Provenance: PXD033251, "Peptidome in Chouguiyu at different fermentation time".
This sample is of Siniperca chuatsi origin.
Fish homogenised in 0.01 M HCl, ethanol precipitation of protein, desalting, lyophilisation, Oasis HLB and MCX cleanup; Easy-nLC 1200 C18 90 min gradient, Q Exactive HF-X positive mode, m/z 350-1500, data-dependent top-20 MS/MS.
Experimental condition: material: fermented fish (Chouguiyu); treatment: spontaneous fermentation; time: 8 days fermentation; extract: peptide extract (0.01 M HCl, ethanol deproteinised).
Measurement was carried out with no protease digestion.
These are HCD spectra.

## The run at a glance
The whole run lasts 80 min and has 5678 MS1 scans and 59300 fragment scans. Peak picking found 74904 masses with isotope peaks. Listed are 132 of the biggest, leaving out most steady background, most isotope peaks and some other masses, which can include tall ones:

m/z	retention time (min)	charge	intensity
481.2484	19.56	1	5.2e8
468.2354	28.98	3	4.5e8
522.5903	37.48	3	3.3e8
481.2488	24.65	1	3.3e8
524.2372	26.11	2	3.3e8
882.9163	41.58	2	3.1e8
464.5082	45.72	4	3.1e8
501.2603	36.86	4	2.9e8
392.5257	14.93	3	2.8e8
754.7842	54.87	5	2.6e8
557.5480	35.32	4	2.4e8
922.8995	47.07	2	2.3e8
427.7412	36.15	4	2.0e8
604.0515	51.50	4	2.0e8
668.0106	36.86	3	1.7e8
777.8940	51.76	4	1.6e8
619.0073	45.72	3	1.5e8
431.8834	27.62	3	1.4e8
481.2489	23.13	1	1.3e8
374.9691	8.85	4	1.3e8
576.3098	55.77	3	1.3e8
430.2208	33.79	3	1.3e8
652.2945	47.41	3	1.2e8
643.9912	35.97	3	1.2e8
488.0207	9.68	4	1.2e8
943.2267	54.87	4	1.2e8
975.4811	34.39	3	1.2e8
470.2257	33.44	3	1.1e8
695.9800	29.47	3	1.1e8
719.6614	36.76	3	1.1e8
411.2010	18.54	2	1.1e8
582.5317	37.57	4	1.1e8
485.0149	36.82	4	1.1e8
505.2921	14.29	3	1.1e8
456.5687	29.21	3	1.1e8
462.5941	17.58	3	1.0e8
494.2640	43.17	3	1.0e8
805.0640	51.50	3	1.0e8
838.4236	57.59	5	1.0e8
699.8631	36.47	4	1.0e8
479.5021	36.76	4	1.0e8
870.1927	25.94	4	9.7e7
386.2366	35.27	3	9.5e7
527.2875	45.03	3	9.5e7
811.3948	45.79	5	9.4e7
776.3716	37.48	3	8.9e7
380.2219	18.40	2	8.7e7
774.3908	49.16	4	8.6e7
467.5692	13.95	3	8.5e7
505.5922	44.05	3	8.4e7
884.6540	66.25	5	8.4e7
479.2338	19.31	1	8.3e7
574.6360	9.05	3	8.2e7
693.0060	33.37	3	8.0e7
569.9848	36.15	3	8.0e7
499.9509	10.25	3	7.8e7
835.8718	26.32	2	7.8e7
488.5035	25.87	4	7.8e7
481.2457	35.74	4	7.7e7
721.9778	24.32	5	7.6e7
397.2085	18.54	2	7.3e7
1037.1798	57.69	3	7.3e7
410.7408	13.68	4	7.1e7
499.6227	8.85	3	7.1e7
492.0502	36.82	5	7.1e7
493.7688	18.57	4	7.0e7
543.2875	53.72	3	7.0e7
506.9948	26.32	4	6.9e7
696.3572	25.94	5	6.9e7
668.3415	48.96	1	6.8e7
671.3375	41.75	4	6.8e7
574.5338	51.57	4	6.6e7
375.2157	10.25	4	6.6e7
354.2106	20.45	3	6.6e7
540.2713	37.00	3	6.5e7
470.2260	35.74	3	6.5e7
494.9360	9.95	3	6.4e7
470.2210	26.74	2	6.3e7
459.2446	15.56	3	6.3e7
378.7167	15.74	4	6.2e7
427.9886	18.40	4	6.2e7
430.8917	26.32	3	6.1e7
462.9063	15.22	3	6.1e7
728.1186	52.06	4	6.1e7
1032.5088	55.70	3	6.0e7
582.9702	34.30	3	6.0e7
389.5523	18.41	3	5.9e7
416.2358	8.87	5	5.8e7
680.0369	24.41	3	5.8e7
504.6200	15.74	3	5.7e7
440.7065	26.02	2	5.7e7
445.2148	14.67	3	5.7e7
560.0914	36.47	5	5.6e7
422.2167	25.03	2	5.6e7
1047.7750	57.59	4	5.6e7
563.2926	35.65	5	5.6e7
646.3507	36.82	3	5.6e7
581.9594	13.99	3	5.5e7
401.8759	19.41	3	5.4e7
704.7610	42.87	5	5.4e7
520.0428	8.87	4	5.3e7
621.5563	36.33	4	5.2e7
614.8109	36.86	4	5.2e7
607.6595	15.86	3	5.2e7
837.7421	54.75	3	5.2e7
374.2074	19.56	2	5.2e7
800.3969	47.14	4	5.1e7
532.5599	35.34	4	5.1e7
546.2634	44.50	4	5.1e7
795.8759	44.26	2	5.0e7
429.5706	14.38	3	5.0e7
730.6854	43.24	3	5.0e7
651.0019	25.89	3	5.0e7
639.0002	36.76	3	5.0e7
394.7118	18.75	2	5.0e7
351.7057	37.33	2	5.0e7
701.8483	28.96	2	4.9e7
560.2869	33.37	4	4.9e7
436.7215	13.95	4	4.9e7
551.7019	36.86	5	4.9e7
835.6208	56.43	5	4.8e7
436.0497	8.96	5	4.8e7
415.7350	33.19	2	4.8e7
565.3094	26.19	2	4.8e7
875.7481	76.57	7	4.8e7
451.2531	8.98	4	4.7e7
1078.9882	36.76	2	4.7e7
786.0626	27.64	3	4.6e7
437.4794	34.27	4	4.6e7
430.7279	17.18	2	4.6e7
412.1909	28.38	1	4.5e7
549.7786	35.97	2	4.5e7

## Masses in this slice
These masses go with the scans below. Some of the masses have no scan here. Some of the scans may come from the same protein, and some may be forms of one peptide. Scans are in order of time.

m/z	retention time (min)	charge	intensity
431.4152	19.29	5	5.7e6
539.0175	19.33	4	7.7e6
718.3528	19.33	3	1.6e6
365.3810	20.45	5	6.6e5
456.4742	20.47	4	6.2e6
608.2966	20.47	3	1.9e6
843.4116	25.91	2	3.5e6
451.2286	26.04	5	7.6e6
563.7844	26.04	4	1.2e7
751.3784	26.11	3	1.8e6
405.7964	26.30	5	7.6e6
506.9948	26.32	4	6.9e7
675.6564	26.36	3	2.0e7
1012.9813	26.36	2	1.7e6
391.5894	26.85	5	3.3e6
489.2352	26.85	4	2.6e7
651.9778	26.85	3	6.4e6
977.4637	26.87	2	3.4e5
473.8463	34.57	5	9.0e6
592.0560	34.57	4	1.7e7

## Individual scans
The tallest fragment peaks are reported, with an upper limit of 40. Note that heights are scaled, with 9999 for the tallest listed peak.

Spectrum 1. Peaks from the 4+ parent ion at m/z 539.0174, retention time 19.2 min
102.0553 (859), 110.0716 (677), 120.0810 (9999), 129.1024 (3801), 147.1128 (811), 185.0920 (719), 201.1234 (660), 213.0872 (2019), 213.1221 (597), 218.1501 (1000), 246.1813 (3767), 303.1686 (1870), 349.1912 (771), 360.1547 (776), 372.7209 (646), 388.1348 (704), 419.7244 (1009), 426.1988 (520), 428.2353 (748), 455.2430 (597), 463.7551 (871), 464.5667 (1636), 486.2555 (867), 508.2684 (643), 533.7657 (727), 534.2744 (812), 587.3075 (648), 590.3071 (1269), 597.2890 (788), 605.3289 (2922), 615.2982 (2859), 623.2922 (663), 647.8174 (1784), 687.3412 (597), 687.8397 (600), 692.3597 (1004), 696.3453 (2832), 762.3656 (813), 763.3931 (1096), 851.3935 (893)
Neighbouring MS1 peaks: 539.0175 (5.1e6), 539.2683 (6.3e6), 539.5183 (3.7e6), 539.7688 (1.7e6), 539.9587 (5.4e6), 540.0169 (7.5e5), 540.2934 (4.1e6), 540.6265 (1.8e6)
Best candidate: KVEEEFPDLSKHNNHMAK [confident, 99%]
Fragment matches:
imm F 120.0810
y1-H2O 129.1024
b5 615.2982
y12^2+ 696.3453
internal-PD 213.0872
y11^2+ 647.8174
y12^3+ 464.5667
y10^2+ 590.3071
y2 218.1501
y7 851.3935
b4 486.2555
imm E 102.0553
b6 762.3656
y1 147.1128
b5-H2O 597.2890
internal-FPD 360.1547
y3 349.1912
y9^2+ 533.7657
internal-PD-CO 185.0920
internal-EEE 388.1348
imm H 110.0716
y2-NH3 201.1234
a5 587.3075
y12-H2O^2+ iso1 687.8397
y12-H2O^2+ 687.3412
y7^2+ 426.1988

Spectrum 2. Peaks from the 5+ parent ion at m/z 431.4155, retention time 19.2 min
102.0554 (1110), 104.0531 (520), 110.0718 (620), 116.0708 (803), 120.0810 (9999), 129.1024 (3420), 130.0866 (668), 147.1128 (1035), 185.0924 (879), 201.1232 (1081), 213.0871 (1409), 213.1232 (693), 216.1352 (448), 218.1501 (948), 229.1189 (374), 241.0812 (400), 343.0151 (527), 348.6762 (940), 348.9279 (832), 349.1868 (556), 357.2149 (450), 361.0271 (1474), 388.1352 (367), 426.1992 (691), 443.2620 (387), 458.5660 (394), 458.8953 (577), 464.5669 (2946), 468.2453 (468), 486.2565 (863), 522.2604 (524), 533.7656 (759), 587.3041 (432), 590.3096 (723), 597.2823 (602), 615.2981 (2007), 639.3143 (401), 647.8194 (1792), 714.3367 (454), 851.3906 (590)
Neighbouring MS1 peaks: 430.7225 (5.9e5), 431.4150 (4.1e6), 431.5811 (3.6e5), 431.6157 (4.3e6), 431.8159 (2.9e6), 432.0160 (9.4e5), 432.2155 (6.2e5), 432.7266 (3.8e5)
Same neutral mass as scan 1, at another charge and at about the same time. Recurring here: scan 1's y2, y3, y7, y7^2+, y9^2+, y10^2+, y11^2+ and y12^3+.
Best candidate: KVEEEFPDLSKHNNHMAK [confident, 99%]
Fragment matches:
imm F 120.0810
y1-H2O 129.1024
y12^3+ 464.5669
b5 615.2981
y11^2+ 647.8194
internal-PD 213.0871
imm E 102.0554
y2-NH3 201.1232
y1 147.1128
y2 218.1501
internal-PD-CO 185.0924
b4 486.2565
y9^2+ 533.7656
y10^2+ 590.3096
y7^2+ 426.1992
y1-NH3 130.0866
imm H 110.0718
b5-H2O 597.2823
y7 851.3906
y3 349.1868
imm M 104.0531
b4-H2O 468.2453
y6 714.3367
b3 357.2149
internal-SK 216.1352
a5 587.3041
internal-VE 229.1189
internal-EEE 388.1352

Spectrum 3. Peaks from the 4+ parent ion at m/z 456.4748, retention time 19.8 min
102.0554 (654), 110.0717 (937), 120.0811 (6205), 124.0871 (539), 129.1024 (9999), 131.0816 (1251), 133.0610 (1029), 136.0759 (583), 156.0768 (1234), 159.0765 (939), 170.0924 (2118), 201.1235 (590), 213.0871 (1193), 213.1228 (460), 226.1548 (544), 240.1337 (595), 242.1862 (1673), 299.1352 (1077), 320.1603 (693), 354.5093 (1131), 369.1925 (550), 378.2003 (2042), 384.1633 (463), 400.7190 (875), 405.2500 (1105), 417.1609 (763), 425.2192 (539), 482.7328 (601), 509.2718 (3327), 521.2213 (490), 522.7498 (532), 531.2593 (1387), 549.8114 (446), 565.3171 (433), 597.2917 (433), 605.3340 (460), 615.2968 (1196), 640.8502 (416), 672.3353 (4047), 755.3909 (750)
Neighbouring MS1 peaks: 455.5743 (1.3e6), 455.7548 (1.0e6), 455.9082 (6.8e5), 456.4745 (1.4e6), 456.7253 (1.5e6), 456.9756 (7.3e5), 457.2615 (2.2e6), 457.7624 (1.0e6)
Relative to scan 1, the neutral mass is about 330.17 Da lighter. Shared peaks include that scan's b5. Shifted by that mass, divided by the ion's charge: scan 1's y7 to 521.2213 (y4 here), y10^2+ to 425.2192 (y7^2+ here), y11^2+ to 482.7328 (y8^2+ here), y12^2+ to 531.2593 (y9^2+ here), y12^3+ to 354.5093 (y9^3+ here).
Best candidate: KVEEEFPDLSKHNNH [confident, 99%]
Fragment matches:
imm F 120.0811
y9^2+ 531.2593
y1 156.0768
b5 615.2968
y9^3+ 354.5093
imm H 110.0717
imm E 102.0554
y8^2+ 482.7328
y7^2+ 425.2192
y9-NH3^2+ 522.7498
y4 521.2213
y3 384.1633
b5-H2O 597.2917

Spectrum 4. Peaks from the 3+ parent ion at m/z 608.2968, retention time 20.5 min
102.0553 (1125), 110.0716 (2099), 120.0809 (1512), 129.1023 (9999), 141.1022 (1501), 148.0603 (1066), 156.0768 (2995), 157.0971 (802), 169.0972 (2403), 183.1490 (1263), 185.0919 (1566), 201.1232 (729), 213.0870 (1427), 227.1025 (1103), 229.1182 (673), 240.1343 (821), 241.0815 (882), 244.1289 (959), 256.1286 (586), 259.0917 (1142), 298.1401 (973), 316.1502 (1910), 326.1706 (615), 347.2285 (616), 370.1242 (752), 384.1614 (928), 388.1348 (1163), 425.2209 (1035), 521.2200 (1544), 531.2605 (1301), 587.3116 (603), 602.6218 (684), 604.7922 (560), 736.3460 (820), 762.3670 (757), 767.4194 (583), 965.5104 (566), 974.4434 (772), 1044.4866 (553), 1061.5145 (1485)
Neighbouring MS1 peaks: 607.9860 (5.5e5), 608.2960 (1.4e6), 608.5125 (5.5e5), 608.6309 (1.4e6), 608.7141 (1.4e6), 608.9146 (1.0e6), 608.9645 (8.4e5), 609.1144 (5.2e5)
Same neutral mass as scan 3, in a different charge state. The peaks in common include that scan's y1, y3, y4, y7^2+ and y9^2+.
Best candidate: KVEEEFPDLSKHNNH [confident, 99%]
Fragment matches:
y1 156.0768
imm H 110.0716
internal-DLS 316.1502
y4 521.2200
imm F 120.0809
y9 1061.5145
y9^2+ 531.2605
internal-EEE 388.1348
imm E 102.0553
y7^2+ 425.2209
internal-DLS-H2O 298.1401
y3 384.1614
y6 736.3460
b8 974.4434
b6 762.3670
internal-EEE-H2O 370.1242
p-NH3^3+ 602.6218
internal-PDL 326.1706
y10^2+ 604.7922
y9-NH3 1044.4866

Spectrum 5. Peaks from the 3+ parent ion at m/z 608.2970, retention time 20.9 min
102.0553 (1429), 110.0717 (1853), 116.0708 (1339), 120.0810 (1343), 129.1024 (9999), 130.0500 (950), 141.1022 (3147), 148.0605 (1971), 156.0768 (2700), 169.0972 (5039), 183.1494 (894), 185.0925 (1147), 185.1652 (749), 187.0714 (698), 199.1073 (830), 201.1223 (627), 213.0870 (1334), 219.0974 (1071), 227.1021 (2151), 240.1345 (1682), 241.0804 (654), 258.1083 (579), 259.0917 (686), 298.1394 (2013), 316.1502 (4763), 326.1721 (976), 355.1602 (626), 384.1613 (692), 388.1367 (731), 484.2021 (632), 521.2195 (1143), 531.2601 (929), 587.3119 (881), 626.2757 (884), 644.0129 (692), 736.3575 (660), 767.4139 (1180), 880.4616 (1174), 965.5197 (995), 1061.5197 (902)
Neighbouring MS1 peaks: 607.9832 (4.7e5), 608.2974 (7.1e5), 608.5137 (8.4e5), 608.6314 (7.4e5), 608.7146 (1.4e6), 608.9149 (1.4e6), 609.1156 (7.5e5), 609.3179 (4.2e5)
Same precursor as scan 4 and at about the same time. Recurring here: scan 4's y1, y3, y4, y6, y9 and y9^2+.
Best candidate: KVEEEFPDLSKHNNH [fairly confident, 90%]
Fragment matches:
y1 156.0768
imm H 110.0717
imm E 102.0553
imm F 120.0810
y4 521.2195
y9^2+ 531.2601
y9 1061.5197
y3 384.1613
y6 736.3575

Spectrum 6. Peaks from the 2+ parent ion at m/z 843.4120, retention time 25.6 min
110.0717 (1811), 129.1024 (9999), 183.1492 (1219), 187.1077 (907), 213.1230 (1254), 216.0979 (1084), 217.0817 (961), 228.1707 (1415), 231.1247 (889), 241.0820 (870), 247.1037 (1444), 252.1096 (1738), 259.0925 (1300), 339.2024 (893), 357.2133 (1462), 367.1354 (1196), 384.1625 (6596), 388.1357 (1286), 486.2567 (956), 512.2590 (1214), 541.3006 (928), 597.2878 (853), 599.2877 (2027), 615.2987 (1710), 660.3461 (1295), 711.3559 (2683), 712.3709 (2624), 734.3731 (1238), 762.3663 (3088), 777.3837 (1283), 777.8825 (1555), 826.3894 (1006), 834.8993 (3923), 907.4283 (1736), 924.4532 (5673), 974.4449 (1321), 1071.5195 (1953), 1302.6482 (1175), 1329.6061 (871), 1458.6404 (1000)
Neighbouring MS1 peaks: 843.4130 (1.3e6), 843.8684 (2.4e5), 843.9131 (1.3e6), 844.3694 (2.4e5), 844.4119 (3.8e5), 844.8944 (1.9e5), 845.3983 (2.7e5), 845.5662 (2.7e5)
Compared with scan 4, the neutral mass is about 137.06 Da lighter. Recurring here: scan 4's b6 and b8. Shifted by that mass: that scan's y3 to 247.1037 (y2 here), y4 to 384.1625 (y3 here), y6 to 599.2877 (y5 here), y9 to 924.4532 (y8 here).
Best candidate: KVEEEFPDLSKHNN [confident, 99%]
Fragment matches:
y3 384.1625
y8 924.4532
p-NH3^2+ 834.8993
b6 762.3663
b12-H2O^2+ 711.3559
y6 712.3709
y5 599.2877
y9 1071.5195
imm H 110.0717
internal-HN 252.1096
y8-NH3 907.4283
b5 615.2987
b13^2+ iso1 777.8825
b3 357.2133
y2 247.1037
b2 228.1707
b8 974.4449
internal-EE 259.0925
internal-EEE 388.1357
b13^2+ 777.3837
a6 734.3731
y4 512.2590
y3-NH3 367.1354
b11 1302.6482
y12 1458.6404
b4 486.2567
internal-PDLSK 541.3006
b3-H2O 339.2024
y11 1329.6061
internal-EE-H2O 241.0820
b5-H2O 597.2878

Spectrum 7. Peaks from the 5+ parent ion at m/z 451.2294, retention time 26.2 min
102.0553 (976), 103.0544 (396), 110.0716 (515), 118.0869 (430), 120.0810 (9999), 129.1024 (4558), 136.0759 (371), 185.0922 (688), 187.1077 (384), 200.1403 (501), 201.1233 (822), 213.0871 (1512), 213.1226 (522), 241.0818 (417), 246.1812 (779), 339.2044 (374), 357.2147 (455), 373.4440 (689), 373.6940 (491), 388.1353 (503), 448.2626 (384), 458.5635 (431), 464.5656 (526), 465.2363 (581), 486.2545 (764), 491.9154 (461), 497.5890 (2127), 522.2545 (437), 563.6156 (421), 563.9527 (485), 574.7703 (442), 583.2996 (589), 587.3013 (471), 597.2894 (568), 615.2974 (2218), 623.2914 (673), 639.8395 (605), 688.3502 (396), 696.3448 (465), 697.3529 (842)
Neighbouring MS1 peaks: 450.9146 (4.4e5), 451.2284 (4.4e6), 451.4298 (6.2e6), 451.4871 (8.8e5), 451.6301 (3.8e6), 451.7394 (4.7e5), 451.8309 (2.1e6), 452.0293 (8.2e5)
Compared with scan 2, the neutral mass is about 99.07 Da heavier. Recurring here: scan 2's b3, b4 and b5. Shifted by that mass, divided by the ion's charge: that scan's y1 to 246.1812 (y2 here), y3 to 448.2626 (y4 here), y9^2+ to 583.2996 (y10^2+ here), y10^2+ to 639.8395 (y11^2+ here), y11^2+ to 697.3529 (y12^2+ here).
Best candidate: KVEEEFPDLSKHNNHMAKV [confident, 99%]
Fragment matches:
imm F 120.0810
b5 615.2974
y13^3+ 497.5890
internal-PD 213.0871
imm E 102.0553
y12^2+ 697.3529
internal-LS 201.1233
y2 246.1812
b4 486.2545
internal-PD-CO 185.0922
y11^2+ 639.8395
y10^2+ 583.2996
y12^3+ 465.2363
b5-H2O 597.2894
imm H 110.0716
internal-EEE 388.1353
internal-AK 200.1403
a5 587.3013
b3 357.2147
y1 118.0869
y12-H2O^2+ 688.3502
y4 448.2626
b3-H2O 339.2044

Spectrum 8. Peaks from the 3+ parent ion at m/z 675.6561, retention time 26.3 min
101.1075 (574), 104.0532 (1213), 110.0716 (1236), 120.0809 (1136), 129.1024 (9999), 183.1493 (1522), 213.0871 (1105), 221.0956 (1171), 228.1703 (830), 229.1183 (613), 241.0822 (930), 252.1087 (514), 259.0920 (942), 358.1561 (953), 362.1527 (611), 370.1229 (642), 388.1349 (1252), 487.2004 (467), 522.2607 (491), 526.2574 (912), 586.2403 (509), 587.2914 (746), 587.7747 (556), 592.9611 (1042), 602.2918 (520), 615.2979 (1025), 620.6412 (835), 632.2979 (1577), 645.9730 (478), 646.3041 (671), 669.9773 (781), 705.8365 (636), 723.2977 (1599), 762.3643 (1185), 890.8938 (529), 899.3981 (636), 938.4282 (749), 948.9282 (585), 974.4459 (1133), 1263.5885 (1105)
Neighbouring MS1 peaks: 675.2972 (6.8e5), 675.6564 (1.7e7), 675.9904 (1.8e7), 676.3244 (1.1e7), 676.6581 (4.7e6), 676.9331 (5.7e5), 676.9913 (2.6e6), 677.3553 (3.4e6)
Against scan 1, the neutral mass is about 128.09 Da lighter. Shared peaks include scan 1's b5 and b6. Moved by the same mass, divided by the ion's charge: that scan's y3 to 221.0956 (y2 here), y7 to 723.2977 (y6 here), y7^2+ to 362.1527 (y6^2+ here), y10^2+ to 526.2574 (y9^2+ here), y12^2+ to 632.2979 (y11^2+ here).
Best candidate: KVEEEFPDLSKHNNHMA [confident, 99%]
Fragment matches:
y6 723.2977
y11^2+ 632.2979
internal-EEE 388.1349
imm H 110.0716
imm M 104.0532
b6 762.3643
y2 221.0956
imm F 120.0809
b8 974.4459
y11 1263.5885
internal-PD 213.0871
b5 615.2979
y3 358.1561
internal-EE 259.0920
internal-EE-H2O 241.0822
y9^2+ 526.2574
b2 228.1703
p-NH3^3+ 669.9773
y8 938.4282
internal-EEE-H2O 370.1229
y12^2+ 705.8365
y15^2+ 899.3981
internal-VE 229.1183
y6^2+ 362.1527
y16^2+ 948.9282
a1 101.1075
internal-HN 252.1087
y5 586.2403
internal-VEEE 487.2004

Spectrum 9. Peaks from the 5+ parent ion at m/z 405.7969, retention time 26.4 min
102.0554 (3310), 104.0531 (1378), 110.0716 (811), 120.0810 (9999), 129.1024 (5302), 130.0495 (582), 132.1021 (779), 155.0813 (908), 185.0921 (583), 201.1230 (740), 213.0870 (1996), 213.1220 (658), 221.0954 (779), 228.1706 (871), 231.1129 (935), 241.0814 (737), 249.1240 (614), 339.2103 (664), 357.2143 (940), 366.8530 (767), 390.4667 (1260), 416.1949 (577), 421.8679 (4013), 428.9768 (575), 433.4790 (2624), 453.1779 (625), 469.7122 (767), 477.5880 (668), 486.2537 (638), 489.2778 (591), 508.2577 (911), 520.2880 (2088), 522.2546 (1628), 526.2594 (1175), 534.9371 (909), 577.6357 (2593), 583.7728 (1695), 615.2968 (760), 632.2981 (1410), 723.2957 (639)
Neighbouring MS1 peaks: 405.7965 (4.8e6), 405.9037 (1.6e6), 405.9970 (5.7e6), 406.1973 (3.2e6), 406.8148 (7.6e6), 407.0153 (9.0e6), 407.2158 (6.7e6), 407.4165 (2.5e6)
Same neutral mass as scan 8, in a different charge state and at about the same time. The peaks in common include scan 8's b2, b5, y2, y6, y9^2+ and y11^2+.
Best candidate: KVEEEFPDLSKHNNHMA [confident, 99%]
Fragment matches:
imm F 120.0810
y11^3+ 421.8679
imm E 102.0554
internal-PD 213.0870
y10^2+ 583.7728
y11^2+ 632.2981
imm M 104.0531
y9^2+ 526.2594
b3 357.2143
b2 228.1706
imm H 110.0716
y2 221.0954
y8^2+ 469.7122
b5 615.2968
internal-LS 201.1230
y6 723.2957
b4 486.2537
internal-PD-CO 185.0921

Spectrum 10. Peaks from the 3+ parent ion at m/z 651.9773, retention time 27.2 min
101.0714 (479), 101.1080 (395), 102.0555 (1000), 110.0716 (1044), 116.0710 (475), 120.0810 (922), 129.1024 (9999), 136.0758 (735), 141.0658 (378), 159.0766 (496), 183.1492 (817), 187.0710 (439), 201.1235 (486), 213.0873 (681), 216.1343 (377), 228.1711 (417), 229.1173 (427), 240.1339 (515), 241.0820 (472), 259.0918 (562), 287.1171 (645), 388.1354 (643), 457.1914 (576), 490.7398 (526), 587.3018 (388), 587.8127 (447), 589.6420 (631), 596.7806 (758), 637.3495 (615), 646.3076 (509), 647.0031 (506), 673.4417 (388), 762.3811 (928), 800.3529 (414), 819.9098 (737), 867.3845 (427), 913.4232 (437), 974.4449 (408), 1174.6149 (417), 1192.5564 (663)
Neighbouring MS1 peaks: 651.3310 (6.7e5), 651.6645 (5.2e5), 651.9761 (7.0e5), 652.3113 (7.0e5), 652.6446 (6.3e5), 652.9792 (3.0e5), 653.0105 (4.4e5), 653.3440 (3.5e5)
Against scan 8, this peptide measures about 71.04 Da lighter. Recurring here: scan 8's b2 and b8. Moved by the same mass, divided by the ion's charge: that scan's y3 to 287.1171 (y2 here), y8 to 867.3845 (y7 here), y9^2+ to 490.7398 (y8^2+ here), y11 to 1192.5564 (y10 here), y11^2+ to 596.7806 (y10^2+ here).
Best candidate: KVEEEFPDLSKHNNHM [fairly confident, 90%]
Fragment matches:
imm H 110.0716
imm E 102.0555
imm F 120.0810
y10^2+ 596.7806
y10 1192.5564
y2 287.1171
internal-EEE 388.1354
y8^2+ 490.7398
p-NH3^3+ 646.3076
y15^2+ 913.4232
y7 867.3845
b2 228.1711
b8 974.4449
a1 101.1080

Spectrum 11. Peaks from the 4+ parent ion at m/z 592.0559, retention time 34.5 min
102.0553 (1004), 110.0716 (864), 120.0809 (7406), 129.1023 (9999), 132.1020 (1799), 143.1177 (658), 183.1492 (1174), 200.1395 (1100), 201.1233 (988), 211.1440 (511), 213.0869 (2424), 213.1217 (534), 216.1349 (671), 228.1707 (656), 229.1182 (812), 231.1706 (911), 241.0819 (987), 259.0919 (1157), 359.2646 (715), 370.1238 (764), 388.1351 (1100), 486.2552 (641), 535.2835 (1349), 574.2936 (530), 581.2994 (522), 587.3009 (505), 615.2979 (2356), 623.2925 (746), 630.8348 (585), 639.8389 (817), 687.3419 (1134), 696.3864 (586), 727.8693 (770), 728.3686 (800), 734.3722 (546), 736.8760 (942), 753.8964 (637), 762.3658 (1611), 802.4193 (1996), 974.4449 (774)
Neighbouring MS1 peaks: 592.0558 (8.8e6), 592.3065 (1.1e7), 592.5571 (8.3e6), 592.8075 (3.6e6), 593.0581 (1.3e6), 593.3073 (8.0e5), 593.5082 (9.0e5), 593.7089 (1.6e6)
Relative to scan 7, the neutral mass is about 113.08 Da heavier. Recurring here: scan 7's b4 and b5. Moved by the same mass, divided by the ion's charge: scan 7's y1 to 231.1706 (y2 here), y2 to 359.2646 (y3 here), y10^2+ to 639.8389 (y11^2+ here), y11^2+ to 696.3864 (y12^2+ here), y12^2+ to 753.8964 (y13^2+ here).
Best candidate: KVEEEFPDLSKHNNHMAKVL [confident, 99%]
Fragment matches:
imm F 120.0809
internal-PD 213.0869
b5 615.2979
y14^2+ 802.4193
y1 132.1020
b6 762.3658
y14^3+ 535.2835
internal-EE 259.0919
internal-AK 200.1395
internal-EEE 388.1351
imm E 102.0553
internal-LS 201.1233
internal-EE-H2O 241.0819
y2 231.1706
imm H 110.0716
y11^2+ 639.8389
internal-VE 229.1182
b8 974.4449
internal-EEE-H2O 370.1238
y3 359.2646
internal-SK 216.1349
b2 228.1707
b4 486.2552
y13^2+ 753.8964
y12^2+ 696.3864
y11-H2O^2+ 630.8348
a6 734.3722
b2-NH3 211.1440
a5 587.3009

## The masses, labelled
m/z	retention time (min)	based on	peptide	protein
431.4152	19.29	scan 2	KVEEEFPDLSKHNNHMAK	creatine kinase (C7ASM1)
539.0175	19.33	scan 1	KVEEEFPDLSKHNNHMAK	creatine kinase (C7ASM1)
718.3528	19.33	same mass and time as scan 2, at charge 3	KVEEEFPDLSKHNNHMAK	creatine kinase (C7ASM1)
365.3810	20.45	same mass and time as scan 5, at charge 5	KVEEEFPDLSKHNNH	creatine kinase (C7ASM1)
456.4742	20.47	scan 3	KVEEEFPDLSKHNNH	creatine kinase (C7ASM1)
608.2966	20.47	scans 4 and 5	KVEEEFPDLSKHNNH	creatine kinase (C7ASM1)
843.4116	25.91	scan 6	KVEEEFPDLSKHNN	creatine kinase (C7ASM1)
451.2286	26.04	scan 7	KVEEEFPDLSKHNNHMAKV	creatine kinase (C7ASM1)
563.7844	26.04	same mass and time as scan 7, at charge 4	KVEEEFPDLSKHNNHMAKV	creatine kinase (C7ASM1)
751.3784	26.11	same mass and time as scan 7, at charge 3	KVEEEFPDLSKHNNHMAKV	creatine kinase (C7ASM1)
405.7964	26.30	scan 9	KVEEEFPDLSKHNNHMA	creatine kinase (C7ASM1)
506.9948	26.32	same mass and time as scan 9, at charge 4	KVEEEFPDLSKHNNHMA	creatine kinase (C7ASM1)
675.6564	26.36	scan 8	KVEEEFPDLSKHNNHMA	creatine kinase (C7ASM1)
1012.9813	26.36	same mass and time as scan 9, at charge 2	KVEEEFPDLSKHNNHMA	creatine kinase (C7ASM1)
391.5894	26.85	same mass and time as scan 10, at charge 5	KVEEEFPDLSKHNNHM	creatine kinase (C7ASM1)
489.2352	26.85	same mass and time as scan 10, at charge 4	KVEEEFPDLSKHNNHM	creatine kinase (C7ASM1)
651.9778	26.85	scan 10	KVEEEFPDLSKHNNHM	creatine kinase (C7ASM1)
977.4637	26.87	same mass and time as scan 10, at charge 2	KVEEEFPDLSKHNNHM	creatine kinase (C7ASM1)
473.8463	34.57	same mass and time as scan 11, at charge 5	KVEEEFPDLSKHNNHMAKVL	creatine kinase (C7ASM1)
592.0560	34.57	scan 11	KVEEEFPDLSKHNNHMAKVL	creatine kinase (C7ASM1)

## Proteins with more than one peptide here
- Scans 1, 2, 3, 4, 5, 6, 7, 8, 9, 10 and 11: 7 peptides of creatine kinase (C7ASM1, Siniperca chuatsi). These scans cover residues 15-34 of its 381 residues.